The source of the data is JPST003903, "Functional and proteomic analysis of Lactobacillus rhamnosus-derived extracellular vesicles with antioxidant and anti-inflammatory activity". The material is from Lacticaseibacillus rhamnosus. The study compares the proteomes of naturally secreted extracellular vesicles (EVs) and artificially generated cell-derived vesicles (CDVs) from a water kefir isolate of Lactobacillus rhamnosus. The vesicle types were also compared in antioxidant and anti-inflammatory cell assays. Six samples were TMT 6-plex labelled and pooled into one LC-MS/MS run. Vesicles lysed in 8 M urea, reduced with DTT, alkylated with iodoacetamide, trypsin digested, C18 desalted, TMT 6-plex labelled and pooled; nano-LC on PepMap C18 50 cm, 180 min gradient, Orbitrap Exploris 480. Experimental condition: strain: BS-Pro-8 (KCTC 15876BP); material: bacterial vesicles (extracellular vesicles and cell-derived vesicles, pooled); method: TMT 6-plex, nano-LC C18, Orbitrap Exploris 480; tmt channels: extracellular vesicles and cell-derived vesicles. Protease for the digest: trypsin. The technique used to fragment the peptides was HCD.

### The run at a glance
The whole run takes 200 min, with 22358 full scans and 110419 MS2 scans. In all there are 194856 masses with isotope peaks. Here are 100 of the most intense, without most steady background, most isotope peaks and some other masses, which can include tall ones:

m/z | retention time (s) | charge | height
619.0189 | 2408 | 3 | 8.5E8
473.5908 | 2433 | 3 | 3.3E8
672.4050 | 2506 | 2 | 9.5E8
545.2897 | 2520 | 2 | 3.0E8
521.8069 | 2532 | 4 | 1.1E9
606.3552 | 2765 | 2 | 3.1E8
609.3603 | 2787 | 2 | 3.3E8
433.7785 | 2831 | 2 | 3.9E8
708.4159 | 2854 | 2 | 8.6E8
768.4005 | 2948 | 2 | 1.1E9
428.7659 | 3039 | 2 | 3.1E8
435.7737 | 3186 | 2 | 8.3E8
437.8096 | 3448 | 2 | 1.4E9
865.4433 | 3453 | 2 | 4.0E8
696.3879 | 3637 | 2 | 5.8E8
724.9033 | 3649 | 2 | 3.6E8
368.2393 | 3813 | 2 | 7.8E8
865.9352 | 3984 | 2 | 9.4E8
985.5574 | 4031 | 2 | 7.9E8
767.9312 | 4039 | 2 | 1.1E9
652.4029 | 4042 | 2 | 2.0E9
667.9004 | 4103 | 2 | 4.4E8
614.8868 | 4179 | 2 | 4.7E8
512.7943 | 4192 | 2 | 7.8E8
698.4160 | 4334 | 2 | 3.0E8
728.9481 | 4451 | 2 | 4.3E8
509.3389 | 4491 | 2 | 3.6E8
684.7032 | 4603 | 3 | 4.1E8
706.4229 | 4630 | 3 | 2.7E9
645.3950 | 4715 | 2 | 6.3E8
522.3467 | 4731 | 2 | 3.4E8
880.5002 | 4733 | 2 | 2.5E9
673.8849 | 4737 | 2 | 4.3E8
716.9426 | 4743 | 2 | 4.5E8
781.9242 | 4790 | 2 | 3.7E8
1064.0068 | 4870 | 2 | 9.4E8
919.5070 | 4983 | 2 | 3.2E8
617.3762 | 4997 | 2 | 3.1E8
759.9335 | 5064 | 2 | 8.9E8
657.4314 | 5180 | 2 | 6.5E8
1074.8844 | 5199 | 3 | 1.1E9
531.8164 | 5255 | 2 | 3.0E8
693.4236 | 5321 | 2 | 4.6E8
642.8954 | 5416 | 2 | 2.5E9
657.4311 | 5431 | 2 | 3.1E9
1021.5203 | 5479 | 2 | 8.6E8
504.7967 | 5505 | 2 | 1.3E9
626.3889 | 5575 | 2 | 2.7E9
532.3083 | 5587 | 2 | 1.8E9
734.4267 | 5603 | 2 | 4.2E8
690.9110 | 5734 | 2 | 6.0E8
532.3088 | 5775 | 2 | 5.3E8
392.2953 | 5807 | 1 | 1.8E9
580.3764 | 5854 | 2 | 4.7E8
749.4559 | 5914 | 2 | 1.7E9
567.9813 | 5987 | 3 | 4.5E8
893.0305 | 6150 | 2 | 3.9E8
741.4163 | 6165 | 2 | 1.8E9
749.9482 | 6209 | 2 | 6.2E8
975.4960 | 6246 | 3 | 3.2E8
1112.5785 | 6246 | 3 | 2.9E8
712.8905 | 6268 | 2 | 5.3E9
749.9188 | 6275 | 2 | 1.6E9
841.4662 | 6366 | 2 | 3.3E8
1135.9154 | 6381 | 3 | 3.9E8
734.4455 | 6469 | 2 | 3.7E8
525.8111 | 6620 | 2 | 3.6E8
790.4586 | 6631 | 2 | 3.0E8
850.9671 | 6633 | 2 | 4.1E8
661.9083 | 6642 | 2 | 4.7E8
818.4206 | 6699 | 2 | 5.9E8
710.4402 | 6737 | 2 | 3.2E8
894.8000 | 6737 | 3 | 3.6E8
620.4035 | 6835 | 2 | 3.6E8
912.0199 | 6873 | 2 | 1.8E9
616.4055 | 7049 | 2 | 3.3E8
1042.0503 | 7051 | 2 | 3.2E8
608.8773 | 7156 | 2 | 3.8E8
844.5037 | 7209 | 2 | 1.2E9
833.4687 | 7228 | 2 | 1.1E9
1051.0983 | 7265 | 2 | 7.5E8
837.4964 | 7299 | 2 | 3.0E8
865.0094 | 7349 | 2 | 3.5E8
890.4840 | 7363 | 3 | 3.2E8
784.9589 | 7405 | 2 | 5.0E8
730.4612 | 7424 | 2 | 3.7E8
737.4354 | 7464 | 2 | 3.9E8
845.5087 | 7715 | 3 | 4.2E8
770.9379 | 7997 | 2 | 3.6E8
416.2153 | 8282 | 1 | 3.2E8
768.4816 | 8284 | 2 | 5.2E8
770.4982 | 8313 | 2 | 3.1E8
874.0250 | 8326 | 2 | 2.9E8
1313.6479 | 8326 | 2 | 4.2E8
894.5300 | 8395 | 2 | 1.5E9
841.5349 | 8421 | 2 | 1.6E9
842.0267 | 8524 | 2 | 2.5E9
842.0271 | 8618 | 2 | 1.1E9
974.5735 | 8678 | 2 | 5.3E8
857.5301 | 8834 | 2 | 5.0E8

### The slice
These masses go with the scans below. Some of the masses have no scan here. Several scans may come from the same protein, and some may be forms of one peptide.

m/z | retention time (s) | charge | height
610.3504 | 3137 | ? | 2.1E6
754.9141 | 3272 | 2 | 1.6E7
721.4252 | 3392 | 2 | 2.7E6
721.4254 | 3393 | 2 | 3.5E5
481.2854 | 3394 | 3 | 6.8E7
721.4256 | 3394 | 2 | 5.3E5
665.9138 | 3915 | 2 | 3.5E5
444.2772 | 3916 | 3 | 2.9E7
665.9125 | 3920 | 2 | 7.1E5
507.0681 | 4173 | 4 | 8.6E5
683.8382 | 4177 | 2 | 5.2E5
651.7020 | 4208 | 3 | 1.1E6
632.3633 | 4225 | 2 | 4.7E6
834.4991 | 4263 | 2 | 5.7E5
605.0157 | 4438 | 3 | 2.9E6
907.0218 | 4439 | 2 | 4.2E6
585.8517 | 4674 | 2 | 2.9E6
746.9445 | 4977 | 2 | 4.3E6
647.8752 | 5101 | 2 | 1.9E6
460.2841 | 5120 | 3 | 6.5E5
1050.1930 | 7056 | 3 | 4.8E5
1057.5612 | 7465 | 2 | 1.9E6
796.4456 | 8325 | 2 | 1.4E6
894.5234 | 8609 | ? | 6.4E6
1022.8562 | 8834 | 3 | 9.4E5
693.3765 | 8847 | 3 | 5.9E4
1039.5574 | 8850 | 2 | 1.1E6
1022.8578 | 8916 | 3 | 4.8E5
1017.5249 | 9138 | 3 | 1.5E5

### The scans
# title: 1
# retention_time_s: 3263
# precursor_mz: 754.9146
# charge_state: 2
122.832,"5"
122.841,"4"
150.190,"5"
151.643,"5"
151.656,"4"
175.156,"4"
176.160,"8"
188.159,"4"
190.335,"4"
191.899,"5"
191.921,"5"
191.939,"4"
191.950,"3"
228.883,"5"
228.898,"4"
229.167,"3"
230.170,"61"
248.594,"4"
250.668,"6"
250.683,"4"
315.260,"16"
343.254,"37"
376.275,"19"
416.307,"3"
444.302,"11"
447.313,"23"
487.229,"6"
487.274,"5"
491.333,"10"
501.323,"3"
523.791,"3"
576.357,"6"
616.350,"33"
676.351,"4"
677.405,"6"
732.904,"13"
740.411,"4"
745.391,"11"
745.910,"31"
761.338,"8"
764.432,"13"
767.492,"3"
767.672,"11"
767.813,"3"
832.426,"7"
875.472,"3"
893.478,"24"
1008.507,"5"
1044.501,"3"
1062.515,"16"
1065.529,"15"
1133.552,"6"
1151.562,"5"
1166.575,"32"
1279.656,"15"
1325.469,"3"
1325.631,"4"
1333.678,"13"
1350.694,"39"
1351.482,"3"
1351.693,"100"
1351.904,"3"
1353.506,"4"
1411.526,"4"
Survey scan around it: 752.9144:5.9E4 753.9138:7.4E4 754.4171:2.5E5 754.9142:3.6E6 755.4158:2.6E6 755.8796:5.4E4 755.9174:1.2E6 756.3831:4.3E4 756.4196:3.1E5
Identified fragments: 376.275 (y1), 447.313 (y2), 576.357 (y3), 677.405 (y4), 764.432 (y5), 893.478 (y6), 1008.507 (y7), 1065.529 (y8), 1166.575 (y9), 343.254 (b1), 444.302 (b2), 501.323 (b3), 616.350 (b4), 745.391 (b5), 832.426 (b6), 1062.515 (b8), 1133.552 (b9), 875.472 (y6-H2O), 1044.501 (b8-H2O), 315.260 (a1), 416.307 (a2), 745.910 (precursor-H2O++), 230.170 (cleaved tag)
Match: [TMT6plex]-LTGDESTEAK[TMT6plex]
Match confidence: secure, 99%
Could also be: nothing close

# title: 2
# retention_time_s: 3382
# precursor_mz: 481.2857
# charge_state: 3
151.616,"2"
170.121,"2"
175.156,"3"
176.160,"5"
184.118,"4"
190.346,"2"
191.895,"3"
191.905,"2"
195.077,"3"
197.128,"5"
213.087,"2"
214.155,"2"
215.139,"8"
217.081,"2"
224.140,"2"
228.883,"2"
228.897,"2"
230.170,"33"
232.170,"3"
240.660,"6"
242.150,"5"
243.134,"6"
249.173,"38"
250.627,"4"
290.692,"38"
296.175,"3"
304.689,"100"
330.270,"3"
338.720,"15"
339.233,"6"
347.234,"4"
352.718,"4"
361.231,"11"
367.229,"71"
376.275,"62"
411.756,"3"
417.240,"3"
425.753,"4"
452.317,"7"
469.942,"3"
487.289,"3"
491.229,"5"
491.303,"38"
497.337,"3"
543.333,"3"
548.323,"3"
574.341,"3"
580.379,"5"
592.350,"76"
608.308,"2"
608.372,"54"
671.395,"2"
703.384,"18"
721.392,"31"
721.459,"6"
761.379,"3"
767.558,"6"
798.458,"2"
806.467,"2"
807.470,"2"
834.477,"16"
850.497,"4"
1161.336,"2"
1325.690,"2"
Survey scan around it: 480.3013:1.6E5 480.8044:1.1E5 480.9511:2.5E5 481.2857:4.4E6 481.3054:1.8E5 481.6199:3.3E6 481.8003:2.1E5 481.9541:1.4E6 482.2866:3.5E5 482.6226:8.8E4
Identified fragments: 376.275 (y1), 491.303 (y2), 592.350 (y3), 721.392 (y4), 834.477 (y5), 367.229 (b1), 184.118 (b1++), 240.660 (b2++), 608.372 (b3), 304.689 (b3++), 721.459 (b4), 361.231 (b4++), 850.497 (b5), 425.753 (b5++), 574.341 (y3-H2O), 703.384 (y4-H2O), 296.175 (b3-NH3++), 352.718 (b4-NH3++), 417.240 (b5-NH3++), 339.233 (a1), 452.317 (a2), 580.379 (a3), 214.155 (LQ-CO internal), 215.139 (LE-CO internal), 217.081 (TD internal), 242.150 (LQ internal), 243.134 (LE internal), 230.170 (cleaved tag)
Match: [TMT6plex]-HLQLETDK[TMT6plex]
Match confidence: secure, 99%
Could also be: nothing close

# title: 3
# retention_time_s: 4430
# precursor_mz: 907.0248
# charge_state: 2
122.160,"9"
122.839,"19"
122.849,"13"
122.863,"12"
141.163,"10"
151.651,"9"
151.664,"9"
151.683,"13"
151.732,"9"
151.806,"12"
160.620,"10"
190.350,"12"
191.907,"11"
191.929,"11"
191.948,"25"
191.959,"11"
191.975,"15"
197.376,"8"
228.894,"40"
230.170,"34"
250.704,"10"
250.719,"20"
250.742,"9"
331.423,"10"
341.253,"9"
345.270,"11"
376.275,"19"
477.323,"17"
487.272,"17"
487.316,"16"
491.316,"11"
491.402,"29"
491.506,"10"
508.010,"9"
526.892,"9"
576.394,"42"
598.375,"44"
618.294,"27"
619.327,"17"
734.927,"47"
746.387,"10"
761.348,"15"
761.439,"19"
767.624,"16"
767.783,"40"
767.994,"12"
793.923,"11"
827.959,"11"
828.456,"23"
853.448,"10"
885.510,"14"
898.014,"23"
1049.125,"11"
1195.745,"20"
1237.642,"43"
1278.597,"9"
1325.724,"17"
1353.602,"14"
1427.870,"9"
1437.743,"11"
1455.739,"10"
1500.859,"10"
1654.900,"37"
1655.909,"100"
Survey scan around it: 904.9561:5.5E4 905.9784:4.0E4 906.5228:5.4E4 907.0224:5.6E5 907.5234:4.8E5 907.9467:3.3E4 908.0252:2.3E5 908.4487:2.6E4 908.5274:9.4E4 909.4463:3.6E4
Identified fragments: 376.275 (y1), 477.323 (y2), 576.394 (y3), 1195.745 (y6), 598.375 (y6++), 734.927 (y9++), 618.294 (b4), 1237.642 (b7), 619.327 (b7++), 1437.743 (b9), 898.014 (precursor-H2O++), 230.170 (cleaved tag)
Match: [TMT6plex]-DTGDK[TMT6plex]FDVTK[TMT6plex]
Match confidence: probable, 95%
Could also be: nothing close

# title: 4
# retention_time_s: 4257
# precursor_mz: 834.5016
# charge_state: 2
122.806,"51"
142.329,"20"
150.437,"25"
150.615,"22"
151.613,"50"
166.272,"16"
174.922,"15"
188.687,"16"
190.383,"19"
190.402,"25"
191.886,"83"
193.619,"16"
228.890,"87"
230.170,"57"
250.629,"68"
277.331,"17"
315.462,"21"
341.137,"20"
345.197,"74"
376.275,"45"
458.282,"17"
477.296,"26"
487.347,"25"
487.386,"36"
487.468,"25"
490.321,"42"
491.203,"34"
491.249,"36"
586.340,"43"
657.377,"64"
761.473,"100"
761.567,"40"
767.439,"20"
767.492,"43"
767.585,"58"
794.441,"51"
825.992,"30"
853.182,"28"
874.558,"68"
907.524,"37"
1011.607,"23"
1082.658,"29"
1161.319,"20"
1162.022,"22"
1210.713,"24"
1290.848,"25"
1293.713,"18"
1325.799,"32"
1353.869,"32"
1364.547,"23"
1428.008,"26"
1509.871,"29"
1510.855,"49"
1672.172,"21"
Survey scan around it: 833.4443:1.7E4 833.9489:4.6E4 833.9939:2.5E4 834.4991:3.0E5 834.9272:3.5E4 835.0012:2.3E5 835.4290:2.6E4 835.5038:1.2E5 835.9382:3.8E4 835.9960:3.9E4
Identified fragments: 376.275 (y1), 490.321 (y2), 761.473 (y5), 874.558 (y6), 1011.607 (y7), 1082.658 (y8), 1210.713 (y9), 345.197 (b1), 458.282 (b2), 586.340 (b3), 657.377 (b4), 794.441 (b5), 907.524 (b6), 825.992 (precursor-NH3++), 230.170 (cleaved tag)
Match: [TMT6plex]-DIQAHLTAVNK[TMT6plex]
Match confidence: secure, 99%
Could also be: nothing close

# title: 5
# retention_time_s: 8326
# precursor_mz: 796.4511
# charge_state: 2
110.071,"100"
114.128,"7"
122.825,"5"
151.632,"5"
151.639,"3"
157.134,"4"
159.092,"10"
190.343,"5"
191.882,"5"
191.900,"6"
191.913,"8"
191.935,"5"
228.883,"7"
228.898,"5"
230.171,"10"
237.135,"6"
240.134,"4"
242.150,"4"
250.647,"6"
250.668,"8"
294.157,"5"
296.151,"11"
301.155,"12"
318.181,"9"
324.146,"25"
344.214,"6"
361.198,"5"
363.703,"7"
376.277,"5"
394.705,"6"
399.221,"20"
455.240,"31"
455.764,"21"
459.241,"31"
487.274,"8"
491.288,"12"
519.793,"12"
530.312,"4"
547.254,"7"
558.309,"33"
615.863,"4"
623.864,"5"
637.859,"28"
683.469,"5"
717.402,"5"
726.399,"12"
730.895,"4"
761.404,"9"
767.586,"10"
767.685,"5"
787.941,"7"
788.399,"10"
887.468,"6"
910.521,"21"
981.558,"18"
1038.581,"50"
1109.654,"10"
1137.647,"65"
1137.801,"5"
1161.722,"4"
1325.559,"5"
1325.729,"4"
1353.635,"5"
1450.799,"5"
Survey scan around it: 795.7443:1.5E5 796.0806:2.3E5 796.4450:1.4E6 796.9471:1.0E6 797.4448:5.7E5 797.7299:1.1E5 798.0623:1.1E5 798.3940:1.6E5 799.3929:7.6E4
Identified fragments: 318.181 (y2), 455.240 (y3), 344.214 (b1), 459.241 (b2), 558.309 (b3), 726.399 (b5), 910.521 (b7), 981.558 (b8), 1038.581 (b9), 1137.647 (b10), 637.859 (b11++), 730.895 (b12++), 530.312 (a3), 1109.654 (a10), 237.135 (VH internal), 240.134 (PAA internal), 242.150 (IAG internal), 294.157 (GVH internal), 296.151 (HW-CO internal), 324.146 (HW internal), 110.071 (imm H), 159.092 (imm W), 230.171 (cleaved tag)
Match: [TMT6plex]-NDVPAAIAGVHWL
Match confidence: probable, 90%
Could also be: nothing close

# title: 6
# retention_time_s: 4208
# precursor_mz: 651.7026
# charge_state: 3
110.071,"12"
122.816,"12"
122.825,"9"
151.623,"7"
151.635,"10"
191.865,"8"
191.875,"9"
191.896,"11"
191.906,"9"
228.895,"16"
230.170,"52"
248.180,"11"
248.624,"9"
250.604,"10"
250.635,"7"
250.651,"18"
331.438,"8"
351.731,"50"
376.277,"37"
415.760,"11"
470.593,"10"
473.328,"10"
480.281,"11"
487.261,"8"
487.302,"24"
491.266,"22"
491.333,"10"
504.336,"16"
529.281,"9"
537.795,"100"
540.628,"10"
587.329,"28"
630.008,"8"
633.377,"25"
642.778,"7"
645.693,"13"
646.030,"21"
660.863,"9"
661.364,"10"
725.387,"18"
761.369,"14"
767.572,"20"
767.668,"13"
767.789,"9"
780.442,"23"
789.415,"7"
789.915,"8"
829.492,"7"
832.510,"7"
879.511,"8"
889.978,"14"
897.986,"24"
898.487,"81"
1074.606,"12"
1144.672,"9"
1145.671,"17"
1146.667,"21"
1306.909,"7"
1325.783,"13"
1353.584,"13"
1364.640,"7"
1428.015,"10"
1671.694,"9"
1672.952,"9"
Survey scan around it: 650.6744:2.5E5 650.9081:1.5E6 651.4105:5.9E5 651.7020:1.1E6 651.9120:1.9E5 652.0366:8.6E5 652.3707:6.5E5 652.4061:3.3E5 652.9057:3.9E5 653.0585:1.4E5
Identified fragments: 376.277 (y1), 504.336 (y2), 633.377 (y3), 780.442 (y4), 879.511 (y5), 351.731 (b2++), 415.760 (b3++), 480.281 (b4++), 537.795 (b5++), 587.329 (b6++), 660.863 (b7++), 725.387 (b8++), 789.415 (b9++), 529.281 (b5-NH3++), 645.693 (precursor-H2O+++), 646.030 (precursor-NH3+++), 230.170 (cleaved tag), 661.364 (b7++ isotope), 789.915 (b9++ isotope)
Match: [TMT6plex]-K[TMT6plex]DQEDVFEQK[TMT6plex]
Match confidence: secure, 99%
Could also be: nothing close

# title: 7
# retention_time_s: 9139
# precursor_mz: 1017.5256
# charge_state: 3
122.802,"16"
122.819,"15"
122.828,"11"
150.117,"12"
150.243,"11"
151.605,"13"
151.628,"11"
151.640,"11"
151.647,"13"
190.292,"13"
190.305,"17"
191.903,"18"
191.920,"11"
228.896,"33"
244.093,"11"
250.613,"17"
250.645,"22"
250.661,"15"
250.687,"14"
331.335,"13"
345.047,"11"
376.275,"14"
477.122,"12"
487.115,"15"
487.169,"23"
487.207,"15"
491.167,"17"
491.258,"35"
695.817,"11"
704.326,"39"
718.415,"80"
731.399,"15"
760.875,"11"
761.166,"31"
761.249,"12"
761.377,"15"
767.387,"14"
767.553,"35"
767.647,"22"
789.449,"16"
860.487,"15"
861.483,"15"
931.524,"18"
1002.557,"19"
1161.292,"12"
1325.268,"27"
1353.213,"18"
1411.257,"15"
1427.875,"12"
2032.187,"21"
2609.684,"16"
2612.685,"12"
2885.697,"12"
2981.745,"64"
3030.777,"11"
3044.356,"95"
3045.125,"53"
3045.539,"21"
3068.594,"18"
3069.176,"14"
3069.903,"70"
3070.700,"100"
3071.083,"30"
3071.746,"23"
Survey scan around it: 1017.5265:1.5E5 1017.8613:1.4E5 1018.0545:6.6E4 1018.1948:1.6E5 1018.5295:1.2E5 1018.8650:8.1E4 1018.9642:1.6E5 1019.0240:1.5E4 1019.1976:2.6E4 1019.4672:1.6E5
Identified fragments: 376.275 (y1), 718.415 (y4), 789.449 (y5), 860.487 (y6), 931.524 (y7), 1002.557 (y8), 731.399 (b5), 861.483 (y6 isotope)
Match: [TMT6plex]-MADLAMTNSNELLGQMVAAAAPNMK[TMT6plex]
Match confidence: probable, 90%
Could also be: nothing close

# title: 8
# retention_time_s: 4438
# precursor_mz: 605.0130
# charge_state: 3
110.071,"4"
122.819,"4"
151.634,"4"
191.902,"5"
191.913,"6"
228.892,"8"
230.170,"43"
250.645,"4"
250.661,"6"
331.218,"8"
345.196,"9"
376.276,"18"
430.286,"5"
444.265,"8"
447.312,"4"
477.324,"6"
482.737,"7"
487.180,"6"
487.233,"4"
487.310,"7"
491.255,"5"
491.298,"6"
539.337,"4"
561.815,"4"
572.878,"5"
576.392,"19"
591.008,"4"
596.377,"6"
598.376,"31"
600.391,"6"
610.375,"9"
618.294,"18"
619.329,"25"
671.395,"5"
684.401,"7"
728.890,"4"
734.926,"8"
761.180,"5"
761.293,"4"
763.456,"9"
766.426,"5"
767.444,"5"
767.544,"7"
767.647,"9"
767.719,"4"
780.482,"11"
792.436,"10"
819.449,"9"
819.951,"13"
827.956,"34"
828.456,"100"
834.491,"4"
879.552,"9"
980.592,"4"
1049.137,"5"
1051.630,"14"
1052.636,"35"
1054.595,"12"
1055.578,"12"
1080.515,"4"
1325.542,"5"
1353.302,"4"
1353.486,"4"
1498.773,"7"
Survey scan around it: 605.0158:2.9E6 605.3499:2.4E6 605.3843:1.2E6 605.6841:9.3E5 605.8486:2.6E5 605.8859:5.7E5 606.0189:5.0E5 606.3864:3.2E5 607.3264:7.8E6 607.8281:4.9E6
The same neutral mass as scan 3, at another charge and at about the same time. The peaks in common include scan 3's b4, b7++, y1, y2, y3, y6++ and y9++.
Identified fragments: 376.276 (y1), 477.324 (y2), 576.392 (y3), 598.376 (y6++), 684.401 (y8++), 734.926 (y9++), 345.196 (b1), 618.294 (b4), 561.815 (b6++), 619.329 (b7++), 230.170 (cleaved tag)
Match: [TMT6plex]-DTGDK[TMT6plex]FDVTK[TMT6plex]
Match confidence: secure, 99%
Could also be: nothing close
Further peaks fit a co-eluting peptide: [TMT6plex]-TVGIYAK[TMT6plex] (2+, m/z 605.38): 430.286 (b2), 447.312 (y2), 487.310 (b3), 600.391 (b4), 610.375 (y3), 763.456 (b5), 780.482 (y5), 834.491 (b6), 879.552 (y6)

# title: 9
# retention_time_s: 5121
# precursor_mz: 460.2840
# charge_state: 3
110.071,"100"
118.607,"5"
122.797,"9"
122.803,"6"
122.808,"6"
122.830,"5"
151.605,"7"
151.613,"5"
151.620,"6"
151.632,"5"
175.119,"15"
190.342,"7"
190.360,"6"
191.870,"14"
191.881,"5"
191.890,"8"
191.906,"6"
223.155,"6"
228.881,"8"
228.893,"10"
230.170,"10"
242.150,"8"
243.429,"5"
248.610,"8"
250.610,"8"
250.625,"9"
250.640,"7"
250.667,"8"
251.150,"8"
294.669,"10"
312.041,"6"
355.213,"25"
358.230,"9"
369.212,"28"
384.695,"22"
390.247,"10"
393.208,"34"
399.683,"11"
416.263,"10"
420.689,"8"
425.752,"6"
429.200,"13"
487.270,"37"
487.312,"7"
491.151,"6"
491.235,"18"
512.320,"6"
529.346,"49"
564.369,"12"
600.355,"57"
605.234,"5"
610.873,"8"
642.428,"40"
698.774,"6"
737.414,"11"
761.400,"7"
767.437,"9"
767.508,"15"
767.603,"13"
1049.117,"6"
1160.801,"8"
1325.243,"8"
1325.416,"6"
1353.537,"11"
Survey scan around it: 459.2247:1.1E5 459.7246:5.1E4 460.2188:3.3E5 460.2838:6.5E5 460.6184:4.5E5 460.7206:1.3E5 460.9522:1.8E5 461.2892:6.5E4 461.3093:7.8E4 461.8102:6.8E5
Identified fragments: 175.119 (y1), 416.263 (y3), 529.346 (y4), 642.428 (y5), 390.247 (y6++), 358.230 (b1), 487.270 (b2), 600.355 (b3), 737.414 (b4), 369.212 (b4++), 425.752 (b5++), 512.320 (y4-NH3), 223.155 (LH-CO internal), 242.150 (LQ internal), 251.150 (LH internal), 110.071 (imm H), 230.170 (cleaved tag)
Match: [TMT6plex]-QELHILQIR
Match confidence: secure, 99%
Could also be: nothing close

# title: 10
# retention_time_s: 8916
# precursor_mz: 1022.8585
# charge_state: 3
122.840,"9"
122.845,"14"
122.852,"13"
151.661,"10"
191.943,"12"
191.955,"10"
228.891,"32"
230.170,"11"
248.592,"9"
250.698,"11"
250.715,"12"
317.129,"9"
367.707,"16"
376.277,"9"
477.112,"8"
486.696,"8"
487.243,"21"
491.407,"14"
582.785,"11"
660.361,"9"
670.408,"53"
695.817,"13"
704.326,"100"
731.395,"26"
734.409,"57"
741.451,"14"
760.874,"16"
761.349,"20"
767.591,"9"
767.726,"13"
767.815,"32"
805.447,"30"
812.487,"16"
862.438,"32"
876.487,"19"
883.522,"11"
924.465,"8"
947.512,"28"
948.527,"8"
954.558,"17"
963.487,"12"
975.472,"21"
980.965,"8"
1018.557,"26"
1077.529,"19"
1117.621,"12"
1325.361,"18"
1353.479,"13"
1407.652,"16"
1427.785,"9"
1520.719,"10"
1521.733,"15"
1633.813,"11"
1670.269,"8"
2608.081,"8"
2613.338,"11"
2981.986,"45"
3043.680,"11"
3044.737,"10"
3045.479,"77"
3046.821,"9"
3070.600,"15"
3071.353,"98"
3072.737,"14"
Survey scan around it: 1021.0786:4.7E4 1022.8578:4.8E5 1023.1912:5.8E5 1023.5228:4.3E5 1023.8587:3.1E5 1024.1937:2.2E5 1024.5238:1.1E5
Against scan 7, this peptide measures about 16.00 Da heavier. The peaks in common include that scan's b5 and y1. Shifted by that mass: that scan's y4 to 734.409, y5 to 805.447, y6 to 876.487, y7 to 947.512, y8 to 1018.557.
Identified fragments: 376.277 (y1), 734.409 (y4), 367.707 (y4++), 805.447 (y5), 876.487 (y6), 947.512 (y7), 1018.557 (y8), 1117.621 (y9), 660.361 (b4), 731.395 (b5), 862.438 (b6), 963.487 (b7), 1077.529 (b8), 1407.652 (b11), 1520.719 (b12), 1633.813 (b13), 670.408 (y4-CH4SO), 741.451 (y5-CH4SO), 812.487 (y6-CH4SO), 883.522 (y7-CH4SO), 954.558 (y8-CH4SO), 317.129 (GQM internal), 230.170 (cleaved tag), 1521.733 (b12 isotope)
Match: [TMT6plex]-MADLAMTNSNELLGQMVAAAAPNM[Oxidation]K[TMT6plex]
Match confidence: secure, 99%
Could also be: nothing close

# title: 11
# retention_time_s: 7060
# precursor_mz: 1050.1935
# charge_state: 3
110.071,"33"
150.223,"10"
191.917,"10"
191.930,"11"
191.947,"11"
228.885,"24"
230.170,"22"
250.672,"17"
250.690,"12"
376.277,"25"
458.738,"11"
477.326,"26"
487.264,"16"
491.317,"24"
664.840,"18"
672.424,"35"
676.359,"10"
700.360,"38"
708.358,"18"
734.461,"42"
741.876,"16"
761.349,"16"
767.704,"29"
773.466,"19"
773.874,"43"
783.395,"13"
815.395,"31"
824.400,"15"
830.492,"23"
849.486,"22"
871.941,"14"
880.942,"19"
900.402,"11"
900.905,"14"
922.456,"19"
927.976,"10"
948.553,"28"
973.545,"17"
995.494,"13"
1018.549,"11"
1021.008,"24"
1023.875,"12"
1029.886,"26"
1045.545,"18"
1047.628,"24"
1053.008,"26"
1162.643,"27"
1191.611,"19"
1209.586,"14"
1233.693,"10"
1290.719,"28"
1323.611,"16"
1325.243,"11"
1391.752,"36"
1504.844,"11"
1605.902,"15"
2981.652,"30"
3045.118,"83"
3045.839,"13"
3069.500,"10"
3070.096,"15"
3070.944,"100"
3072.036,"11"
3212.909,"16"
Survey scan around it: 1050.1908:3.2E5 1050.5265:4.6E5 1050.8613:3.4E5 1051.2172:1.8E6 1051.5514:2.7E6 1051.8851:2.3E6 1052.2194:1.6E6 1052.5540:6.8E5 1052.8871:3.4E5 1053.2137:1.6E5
Identified fragments: 376.277 (y1), 672.424 (y4), 773.466 (y5), 830.492 (y6), 458.738 (b6++), 1323.611 (b9), 761.349 (b11++), 900.402 (b13++), 110.071 (imm H), 230.170 (cleaved tag), 900.905 (b13++ isotope)
Match: [TMT6plex]-FVESSHYEN[Deamidated]TPYDVYGSLGTPAQK[TMT6plex]
Match confidence: favoured, 80%
Could also be: another sequence or form [outside chance, 20%]

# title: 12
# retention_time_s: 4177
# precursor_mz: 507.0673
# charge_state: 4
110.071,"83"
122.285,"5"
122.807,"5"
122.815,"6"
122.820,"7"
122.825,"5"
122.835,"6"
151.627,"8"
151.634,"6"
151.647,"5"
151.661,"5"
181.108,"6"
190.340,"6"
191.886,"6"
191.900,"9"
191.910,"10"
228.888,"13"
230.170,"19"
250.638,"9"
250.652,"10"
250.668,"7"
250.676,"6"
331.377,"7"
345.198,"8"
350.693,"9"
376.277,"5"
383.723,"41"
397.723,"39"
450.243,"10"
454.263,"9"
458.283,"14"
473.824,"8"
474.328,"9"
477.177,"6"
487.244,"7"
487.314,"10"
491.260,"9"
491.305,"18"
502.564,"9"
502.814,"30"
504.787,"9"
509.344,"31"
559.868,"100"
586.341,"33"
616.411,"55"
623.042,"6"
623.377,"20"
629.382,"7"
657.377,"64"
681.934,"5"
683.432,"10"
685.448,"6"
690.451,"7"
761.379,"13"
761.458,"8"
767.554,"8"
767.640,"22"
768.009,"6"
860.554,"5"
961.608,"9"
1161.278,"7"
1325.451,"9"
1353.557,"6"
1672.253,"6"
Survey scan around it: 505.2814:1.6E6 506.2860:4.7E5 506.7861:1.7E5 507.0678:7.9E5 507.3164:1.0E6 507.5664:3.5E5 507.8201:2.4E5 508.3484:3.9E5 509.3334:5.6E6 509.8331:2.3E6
Against scan 4, the neutral mass is about 357.25 Da heavier. The peaks in common include scan 4's b1, b2, b3, b4 and y1.
Identified fragments: 376.277 (y1), 473.824 (y4++), 509.344 (y5++), 559.868 (y6++), 616.411 (y7++), 345.198 (b1), 458.283 (b2), 586.341 (b3), 657.377 (b4), 397.723 (b5++), 454.263 (b6++), 504.787 (b7++), 629.382 (a4), 502.564 (precursor-H2O++++), 502.814 (precursor-NH3++++), 450.243 (IQAH internal), 110.071 (imm H), 230.170 (cleaved tag), 474.328 (y4++ isotope)
Match: [TMT6plex]-DIQAHLTAVNK[TMT6plex]K[TMT6plex]
Match confidence: secure, 99%
Could also be: nothing close

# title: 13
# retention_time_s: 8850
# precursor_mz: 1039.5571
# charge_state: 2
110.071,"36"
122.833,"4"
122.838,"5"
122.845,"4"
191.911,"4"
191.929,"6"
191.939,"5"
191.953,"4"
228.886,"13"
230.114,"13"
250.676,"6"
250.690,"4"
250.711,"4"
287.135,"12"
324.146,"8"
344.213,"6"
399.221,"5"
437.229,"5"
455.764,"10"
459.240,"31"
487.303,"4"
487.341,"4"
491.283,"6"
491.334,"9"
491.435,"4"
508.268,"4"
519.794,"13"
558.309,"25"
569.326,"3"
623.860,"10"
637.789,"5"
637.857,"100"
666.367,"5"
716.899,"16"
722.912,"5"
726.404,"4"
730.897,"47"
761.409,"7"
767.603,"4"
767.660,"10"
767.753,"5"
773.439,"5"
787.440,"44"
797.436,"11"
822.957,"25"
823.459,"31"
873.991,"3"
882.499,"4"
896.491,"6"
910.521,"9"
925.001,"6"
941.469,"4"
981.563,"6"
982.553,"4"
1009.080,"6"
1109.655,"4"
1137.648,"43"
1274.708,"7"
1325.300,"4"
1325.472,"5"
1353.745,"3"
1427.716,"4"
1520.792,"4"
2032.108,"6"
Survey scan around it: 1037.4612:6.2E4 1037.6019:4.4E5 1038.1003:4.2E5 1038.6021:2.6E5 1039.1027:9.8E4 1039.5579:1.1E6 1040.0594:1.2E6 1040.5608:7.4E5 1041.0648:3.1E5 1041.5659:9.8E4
Against scan 5, this peptide measures about 486.21 Da heavier. Shared peaks include scan 5's b2, b3, b5, b7, b8, b10, b11++ and b12++. Moved by the same mass: scan 5's y3 to 941.469 (y8 here).
Identified fragments: 230.114 (y2), 287.135 (y3), 941.469 (y8), 1520.792 (y15), 344.213 (b1), 459.240 (b2), 558.309 (b3), 726.404 (b5), 797.436 (b6), 910.521 (b7), 981.563 (b8), 1137.648 (b10), 1274.708 (b11), 637.857 (b11++), 730.897 (b12++), 787.440 (b13++), 822.957 (b14++), 896.491 (b15++), 925.001 (b16++), 1109.655 (a10), 324.146 (HW internal), 437.229 (HWL internal), 508.268 (HWLA internal), 110.071 (imm H), 823.459 (b14++ isotope)
Match: [TMT6plex]-NDVPAAIAGVHWLAFGPN
Match confidence: secure, 99%
Could also be: nothing close

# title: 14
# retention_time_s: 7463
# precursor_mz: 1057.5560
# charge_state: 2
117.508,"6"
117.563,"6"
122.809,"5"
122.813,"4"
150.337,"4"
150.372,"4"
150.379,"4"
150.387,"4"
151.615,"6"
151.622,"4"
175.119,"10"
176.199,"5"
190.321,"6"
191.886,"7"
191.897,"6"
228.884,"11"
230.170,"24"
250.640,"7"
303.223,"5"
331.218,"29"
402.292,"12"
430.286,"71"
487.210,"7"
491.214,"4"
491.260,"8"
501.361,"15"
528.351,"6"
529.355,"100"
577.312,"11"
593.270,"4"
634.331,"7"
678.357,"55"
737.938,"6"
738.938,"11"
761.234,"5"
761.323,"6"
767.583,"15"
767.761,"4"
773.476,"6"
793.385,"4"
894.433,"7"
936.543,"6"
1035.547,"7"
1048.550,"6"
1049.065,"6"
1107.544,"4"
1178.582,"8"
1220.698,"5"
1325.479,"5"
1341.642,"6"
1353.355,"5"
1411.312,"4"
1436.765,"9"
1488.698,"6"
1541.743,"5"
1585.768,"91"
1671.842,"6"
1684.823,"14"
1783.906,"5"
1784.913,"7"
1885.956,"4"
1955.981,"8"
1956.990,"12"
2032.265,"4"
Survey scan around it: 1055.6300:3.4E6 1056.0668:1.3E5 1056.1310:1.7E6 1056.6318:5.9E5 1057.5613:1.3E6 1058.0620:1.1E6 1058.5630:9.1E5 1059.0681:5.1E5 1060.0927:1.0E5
Identified fragments: 175.119 (y1), 577.312 (y5), 678.357 (y6), 793.385 (y7), 894.433 (y8), 1107.544 (y10), 1178.582 (y11), 1341.642 (y12), 1585.768 (y14), 1684.823 (y15), 1783.906 (y16), 331.218 (b1), 430.286 (b2), 529.355 (b3), 773.476 (b5), 936.543 (b6), 1220.698 (b9), 1436.765 (b11), 303.223 (a1), 402.292 (a2), 501.361 (a3), 1048.550 (precursor-H2O++), 593.270 (PFYAN internal), 230.170 (cleaved tag), 1784.913 (y16 isotope)
Match: [TMT6plex]-TVVPFYANVTDTPAAYR
Match confidence: secure, 99%
Could also be: nothing close

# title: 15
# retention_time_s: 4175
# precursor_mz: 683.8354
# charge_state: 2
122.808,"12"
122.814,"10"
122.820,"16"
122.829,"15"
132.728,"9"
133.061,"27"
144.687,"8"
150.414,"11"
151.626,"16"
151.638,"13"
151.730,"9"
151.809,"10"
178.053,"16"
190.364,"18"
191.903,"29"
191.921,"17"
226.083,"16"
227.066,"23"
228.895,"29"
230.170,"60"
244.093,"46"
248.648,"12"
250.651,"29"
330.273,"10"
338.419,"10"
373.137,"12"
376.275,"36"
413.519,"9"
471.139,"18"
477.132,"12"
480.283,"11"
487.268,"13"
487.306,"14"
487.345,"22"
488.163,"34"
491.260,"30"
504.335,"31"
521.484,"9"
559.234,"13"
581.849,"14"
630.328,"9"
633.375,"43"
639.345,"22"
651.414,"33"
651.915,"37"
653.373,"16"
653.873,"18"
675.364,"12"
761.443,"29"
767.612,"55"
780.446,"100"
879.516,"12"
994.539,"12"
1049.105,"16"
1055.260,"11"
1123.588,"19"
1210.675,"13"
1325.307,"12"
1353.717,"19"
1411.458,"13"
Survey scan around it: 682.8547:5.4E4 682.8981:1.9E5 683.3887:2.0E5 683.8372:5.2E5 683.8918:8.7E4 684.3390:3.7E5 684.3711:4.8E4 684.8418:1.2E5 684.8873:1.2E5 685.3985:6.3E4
Compared with scan 6, this peptide measures about 586.43 Da lighter. Shared peaks include scan 6's y1, y2, y3, y4 and y5.
Identified fragments: 376.275 (y1), 504.335 (y2), 633.375 (y3), 780.446 (y4), 879.516 (y5), 994.539 (y6), 1123.588 (y7), 244.093 (b2), 373.137 (b3), 488.163 (b4), 487.306 (y2-NH3), 226.083 (b2-H2O), 227.066 (b2-NH3), 471.139 (b4-NH3), 230.170 (cleaved tag)
Match: DQEDVFEQK[TMT6plex]
Match confidence: secure, 99%
Could also be: nothing close

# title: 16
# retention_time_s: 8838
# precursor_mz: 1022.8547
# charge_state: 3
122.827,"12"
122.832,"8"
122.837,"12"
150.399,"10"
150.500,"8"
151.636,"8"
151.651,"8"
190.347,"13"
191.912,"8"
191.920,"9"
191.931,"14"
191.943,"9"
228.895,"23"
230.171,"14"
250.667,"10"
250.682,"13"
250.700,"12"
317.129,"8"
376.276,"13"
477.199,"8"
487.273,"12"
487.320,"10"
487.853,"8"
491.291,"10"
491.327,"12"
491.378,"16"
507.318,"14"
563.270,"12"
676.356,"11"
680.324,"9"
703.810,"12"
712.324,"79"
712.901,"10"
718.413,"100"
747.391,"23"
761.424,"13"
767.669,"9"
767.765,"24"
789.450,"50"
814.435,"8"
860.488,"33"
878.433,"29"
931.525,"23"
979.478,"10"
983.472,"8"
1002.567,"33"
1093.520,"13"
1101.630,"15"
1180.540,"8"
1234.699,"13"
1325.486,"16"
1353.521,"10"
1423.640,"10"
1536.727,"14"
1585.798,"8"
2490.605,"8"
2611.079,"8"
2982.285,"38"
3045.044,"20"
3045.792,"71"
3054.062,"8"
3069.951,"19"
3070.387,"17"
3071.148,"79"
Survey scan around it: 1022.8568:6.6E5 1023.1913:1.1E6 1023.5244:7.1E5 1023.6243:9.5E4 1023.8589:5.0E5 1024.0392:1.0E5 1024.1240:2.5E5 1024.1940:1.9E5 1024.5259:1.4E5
Relative to scan 7, the neutral mass is about 15.99 Da heavier. Recurring here: scan 7's y1, y4, y5, y6, y7 and y8. Shifted by that mass: scan 7's b5 to 747.391.
Identified fragments: 376.276 (y1), 507.318 (y2), 718.413 (y4), 789.450 (y5), 860.488 (y6), 931.525 (y7), 1002.567 (y8), 1101.630 (y9), 563.270 (b3), 676.356 (b4), 747.391 (b5), 878.433 (b6), 979.478 (b7), 1093.520 (b8), 1423.640 (b11), 1536.727 (b12), 814.435 (b6-CH4SO), 317.129 (GQM internal), 230.171 (cleaved tag)
Match: [TMT6plex]-M[Oxidation]ADLAMTNSNELLGQMVAAAAPNMK[TMT6plex]
Match confidence: secure, 99%
Could also be: nothing close

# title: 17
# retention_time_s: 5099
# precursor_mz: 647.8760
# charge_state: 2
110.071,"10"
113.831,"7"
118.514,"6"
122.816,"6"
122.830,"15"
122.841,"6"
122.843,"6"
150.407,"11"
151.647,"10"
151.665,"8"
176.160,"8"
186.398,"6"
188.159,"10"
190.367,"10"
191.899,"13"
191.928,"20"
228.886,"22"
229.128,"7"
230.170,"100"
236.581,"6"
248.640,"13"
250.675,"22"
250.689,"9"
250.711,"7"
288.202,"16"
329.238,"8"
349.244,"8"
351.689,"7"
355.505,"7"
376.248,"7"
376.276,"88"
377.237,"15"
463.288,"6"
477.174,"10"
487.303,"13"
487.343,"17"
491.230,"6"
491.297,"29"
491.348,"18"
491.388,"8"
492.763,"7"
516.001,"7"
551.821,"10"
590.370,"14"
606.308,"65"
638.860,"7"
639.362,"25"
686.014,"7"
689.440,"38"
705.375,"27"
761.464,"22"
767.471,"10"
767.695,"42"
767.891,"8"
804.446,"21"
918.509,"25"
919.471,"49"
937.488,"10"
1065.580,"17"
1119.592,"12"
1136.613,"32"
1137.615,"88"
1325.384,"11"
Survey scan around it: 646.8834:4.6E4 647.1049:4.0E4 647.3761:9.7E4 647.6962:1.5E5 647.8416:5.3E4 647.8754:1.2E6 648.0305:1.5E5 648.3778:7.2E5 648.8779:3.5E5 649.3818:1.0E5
Identified fragments: 376.276 (y1), 491.297 (y2), 590.370 (y3), 689.440 (y4), 918.509 (y6), 377.237 (b1), 606.308 (b3), 705.375 (b4), 804.446 (b5), 919.471 (b6), 349.244 (a1), 463.288 (a2), 639.362 (precursor-NH3++), 230.170 (cleaved tag)
Match: [TMT6plex]-FNDVVDK[TMT6plex]
Match confidence: secure, 98%
Could also be: nothing close

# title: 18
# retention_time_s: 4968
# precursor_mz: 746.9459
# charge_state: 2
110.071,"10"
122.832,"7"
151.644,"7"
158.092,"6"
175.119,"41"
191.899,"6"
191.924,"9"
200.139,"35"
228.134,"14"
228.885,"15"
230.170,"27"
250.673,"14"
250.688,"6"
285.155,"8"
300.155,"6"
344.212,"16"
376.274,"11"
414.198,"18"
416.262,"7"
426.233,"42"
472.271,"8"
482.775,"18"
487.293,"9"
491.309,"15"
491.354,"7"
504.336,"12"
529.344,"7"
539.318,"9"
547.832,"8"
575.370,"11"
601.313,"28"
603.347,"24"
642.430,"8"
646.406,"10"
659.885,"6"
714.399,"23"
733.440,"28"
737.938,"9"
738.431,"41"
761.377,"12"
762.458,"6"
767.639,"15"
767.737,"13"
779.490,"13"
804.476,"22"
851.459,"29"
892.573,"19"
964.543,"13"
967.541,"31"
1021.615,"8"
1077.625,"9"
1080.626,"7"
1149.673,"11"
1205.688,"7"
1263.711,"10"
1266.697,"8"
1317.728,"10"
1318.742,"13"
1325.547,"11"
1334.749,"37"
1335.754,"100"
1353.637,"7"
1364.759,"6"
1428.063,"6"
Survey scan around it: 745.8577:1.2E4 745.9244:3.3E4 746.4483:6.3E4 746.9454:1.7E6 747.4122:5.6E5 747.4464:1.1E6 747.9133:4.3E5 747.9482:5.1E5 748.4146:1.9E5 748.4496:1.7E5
Compared with scan 9, the neutral mass is about 114.05 Da heavier. The peaks in common include that scan's y1, y3, y4 and y5. Moved by the same mass, divided by the ion's charge: scan 9's b1 to 472.271 (b2 here), b2 to 601.313 (b3 here), b3 to 714.399 (b4 here), b4 to 851.459 (b5 here), b4++ to 426.233 (b5++ here).
Identified fragments: 175.119 (y1), 416.262 (y3), 529.344 (y4), 642.430 (y5), 779.490 (y6), 892.573 (y7), 1021.615 (y8), 1149.673 (y9), 344.212 (b1), 472.271 (b2), 601.313 (b3), 714.399 (b4), 851.459 (b5), 426.233 (b5++), 964.543 (b6), 482.775 (b6++), 1077.625 (b7), 539.318 (b7++), 1205.688 (b8), 603.347 (b8++), 659.885 (b9++), 158.092 (y1-NH3), 762.458 (y6-NH3), 737.938 (precursor-H2O++), 738.431 (precursor-NH3++), 110.071 (imm H), 230.170 (cleaved tag)
Match: [TMT6plex]-NQELHILQIR
Match confidence: secure, 99%
Could also be: nothing close

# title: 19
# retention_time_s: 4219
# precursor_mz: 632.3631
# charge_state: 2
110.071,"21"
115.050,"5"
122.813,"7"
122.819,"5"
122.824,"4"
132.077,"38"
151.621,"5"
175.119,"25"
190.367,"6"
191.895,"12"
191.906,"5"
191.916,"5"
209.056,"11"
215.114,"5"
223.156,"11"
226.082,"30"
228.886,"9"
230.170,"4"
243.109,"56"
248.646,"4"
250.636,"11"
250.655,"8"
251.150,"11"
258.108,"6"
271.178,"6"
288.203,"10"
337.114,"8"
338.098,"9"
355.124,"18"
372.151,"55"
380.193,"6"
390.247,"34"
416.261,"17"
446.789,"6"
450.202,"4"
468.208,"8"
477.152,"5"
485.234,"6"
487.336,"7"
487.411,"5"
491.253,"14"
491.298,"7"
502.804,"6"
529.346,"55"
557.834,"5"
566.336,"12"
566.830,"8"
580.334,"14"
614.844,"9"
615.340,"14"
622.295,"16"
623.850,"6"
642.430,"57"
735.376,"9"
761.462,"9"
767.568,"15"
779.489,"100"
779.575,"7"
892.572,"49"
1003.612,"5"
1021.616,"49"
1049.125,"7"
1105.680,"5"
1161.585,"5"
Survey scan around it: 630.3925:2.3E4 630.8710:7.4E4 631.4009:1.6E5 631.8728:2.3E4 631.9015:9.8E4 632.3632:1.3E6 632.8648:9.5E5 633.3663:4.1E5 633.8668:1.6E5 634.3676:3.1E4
Against scan 18, this peptide measures about 229.17 Da lighter. The peaks in common include scan 18's y1, y3, y4, y5, y6, y7 and y8. Shifted by that mass: scan 18's b2 to 243.109, b3 to 372.151, b4 to 485.234, b5 to 622.295, b6 to 735.376.
Identified fragments: 175.119 (y1), 288.203 (y2), 416.261 (y3), 529.346 (y4), 642.430 (y5), 779.489 (y6), 390.247 (y6++), 892.572 (y7), 446.789 (y7++), 1021.616 (y8), 243.109 (b2), 372.151 (b3), 485.234 (b4), 622.295 (b5), 735.376 (b6), 271.178 (y2-NH3), 1003.612 (y8-H2O), 566.336 (y9-H2O++), 566.830 (y9-NH3++), 226.082 (b2-NH3), 355.124 (b3-NH3), 468.208 (b4-NH3), 215.114 (a2), 623.850 (precursor-NH3++), 223.156 (LH-CO internal), 251.150 (LH internal), 258.108 (QE internal), 380.193 (ELH internal), 110.071 (imm H)
Match: NQELHILQIR
Match confidence: secure, 99%
Could also be: nothing close

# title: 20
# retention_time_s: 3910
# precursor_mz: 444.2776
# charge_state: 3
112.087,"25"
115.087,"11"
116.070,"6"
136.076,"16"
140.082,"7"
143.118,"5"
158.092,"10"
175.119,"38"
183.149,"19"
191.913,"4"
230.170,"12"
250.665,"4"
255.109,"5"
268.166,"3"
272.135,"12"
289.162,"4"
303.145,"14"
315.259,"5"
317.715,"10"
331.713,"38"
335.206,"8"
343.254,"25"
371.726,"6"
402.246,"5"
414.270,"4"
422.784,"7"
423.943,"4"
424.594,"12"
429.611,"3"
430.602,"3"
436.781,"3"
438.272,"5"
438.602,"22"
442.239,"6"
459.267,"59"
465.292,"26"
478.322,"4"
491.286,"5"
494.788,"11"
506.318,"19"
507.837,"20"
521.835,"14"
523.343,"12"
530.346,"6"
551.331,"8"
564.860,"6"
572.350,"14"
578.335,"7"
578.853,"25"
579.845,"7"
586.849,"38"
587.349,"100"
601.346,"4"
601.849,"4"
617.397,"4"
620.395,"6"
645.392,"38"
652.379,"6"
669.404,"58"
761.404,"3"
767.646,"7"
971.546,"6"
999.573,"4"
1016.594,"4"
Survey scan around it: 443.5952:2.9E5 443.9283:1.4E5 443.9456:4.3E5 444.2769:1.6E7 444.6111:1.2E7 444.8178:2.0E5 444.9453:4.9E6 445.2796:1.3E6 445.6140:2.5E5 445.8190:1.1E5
Identified fragments: 175.119 (y1), 289.162 (y2), 402.246 (y3), 459.267 (y4), 572.350 (y5), 669.404 (y6), 335.206 (y6++), 494.788 (y8++), 343.254 (b1), 506.318 (b2), 331.713 (b3++), 436.781 (b5++), 465.292 (b6++), 521.835 (b7++), 578.853 (b8++), 158.092 (y1-NH3), 272.135 (y2-NH3), 442.239 (y4-NH3), 652.379 (y6-NH3), 971.546 (y8-NH3), 645.392 (b3-NH3), 371.726 (b4-NH3++), 315.259 (a1), 478.322 (a2), 438.272 (precursor-H2O+++), 438.602 (precursor-NH3+++), 268.166 (PIG internal), 112.087 (imm R-NH3), 136.076 (imm Y), 230.170 (cleaved tag)
Match: [TMT6plex]-LYRPIGINR
Match confidence: secure, 99%
Could also be: nothing close

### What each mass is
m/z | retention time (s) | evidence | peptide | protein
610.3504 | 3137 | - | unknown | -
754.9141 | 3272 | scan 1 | [TMT6plex]-LTGDESTEAK[TMT6plex] | CsbD family protein (A0AAP8LV30)
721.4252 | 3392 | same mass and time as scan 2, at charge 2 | [TMT6plex]-HLQLETDK[TMT6plex] | Dipeptidase (A0A508YP96)
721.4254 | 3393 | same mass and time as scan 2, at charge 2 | [TMT6plex]-HLQLETDK[TMT6plex] | Dipeptidase (A0A508YP96)
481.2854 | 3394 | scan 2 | [TMT6plex]-HLQLETDK[TMT6plex] | Dipeptidase (A0A508YP96)
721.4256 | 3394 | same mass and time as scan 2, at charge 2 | [TMT6plex]-HLQLETDK[TMT6plex] | Dipeptidase (A0A508YP96)
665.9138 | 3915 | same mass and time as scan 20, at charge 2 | [TMT6plex]-LYRPIGINR | Dipeptidase (A0A508YP96)
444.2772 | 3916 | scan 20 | [TMT6plex]-LYRPIGINR | Dipeptidase (A0A508YP96)
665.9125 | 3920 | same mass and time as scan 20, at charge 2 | [TMT6plex]-LYRPIGINR | Dipeptidase (A0A508YP96)
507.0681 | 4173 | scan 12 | [TMT6plex]-DIQAHLTAVNK[TMT6plex]K[TMT6plex] | Dipeptidase (A0A508YP96)
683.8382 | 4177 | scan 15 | DQEDVFEQK[TMT6plex] | Dipeptidase (A0A508YP96)
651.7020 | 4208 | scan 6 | [TMT6plex]-K[TMT6plex]DQEDVFEQK[TMT6plex] | Dipeptidase (A0A508YP96)
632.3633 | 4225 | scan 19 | NQELHILQIR | Dipeptidase (A0A508YP96)
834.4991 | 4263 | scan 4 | [TMT6plex]-DIQAHLTAVNK[TMT6plex] | Dipeptidase (A0A508YP96)
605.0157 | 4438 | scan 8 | [TMT6plex]-DTGDK[TMT6plex]FDVTK[TMT6plex] | Dipeptidase (A0A508YP96)
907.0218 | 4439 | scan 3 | [TMT6plex]-DTGDK[TMT6plex]FDVTK[TMT6plex] | Dipeptidase (A0A508YP96)
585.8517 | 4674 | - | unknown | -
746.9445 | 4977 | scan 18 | [TMT6plex]-NQELHILQIR | Dipeptidase (A0A508YP96)
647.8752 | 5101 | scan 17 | [TMT6plex]-FNDVVDK[TMT6plex] | CsbD family protein (A0AAP8LV30)
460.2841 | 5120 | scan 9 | [TMT6plex]-QELHILQIR | Dipeptidase (A0A508YP96)
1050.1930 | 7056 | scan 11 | [TMT6plex]-FVESSHYEN[Deamidated]TPYDVYGSLGTPAQK[TMT6plex] (uncertain) | Dipeptidase (A0A508YP96), if the peptide is right
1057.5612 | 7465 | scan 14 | [TMT6plex]-TVVPFYANVTDTPAAYR | Dipeptidase (A0A508YP96)
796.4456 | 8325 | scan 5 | [TMT6plex]-NDVPAAIAGVHWL | Dipeptidase (A0A508YP96)
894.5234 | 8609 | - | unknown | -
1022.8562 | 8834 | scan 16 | [TMT6plex]-M[Oxidation]ADLAMTNSNELLGQMVAAAAPNMK[TMT6plex] | Dipeptidase (A0A508YP96)
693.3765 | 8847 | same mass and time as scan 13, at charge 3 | [TMT6plex]-NDVPAAIAGVHWLAFGPN | Dipeptidase (A0A508YP96)
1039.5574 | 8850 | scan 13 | [TMT6plex]-NDVPAAIAGVHWLAFGPN | Dipeptidase (A0A508YP96)
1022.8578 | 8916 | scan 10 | [TMT6plex]-MADLAMTNSNELLGQMVAAAAPNM[Oxidation]K[TMT6plex] | Dipeptidase (A0A508YP96)
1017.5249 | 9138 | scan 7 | [TMT6plex]-MADLAMTNSNELLGQMVAAAAPNMK[TMT6plex] | Dipeptidase (A0A508YP96)

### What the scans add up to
- Scans 1 and 17: 2 peptides of CsbD family protein (CYJ91_13120, A0AAP8LV30). These scans cover residues 22-31 and 56-62 of its 69 residues.
- Scans 2, 3, 4, 5, 6, 7, 8, 9, 10, 12, 13, 14, 15, 16, 18, 19 and 20: 13 peptides of Dipeptidase (E6L36_04890, A0A508YP96). These scans cover residues 310-346, 350-376, 396-405, 412-419 and 426-462 of its 469 residues. Scan 11 may belong here too.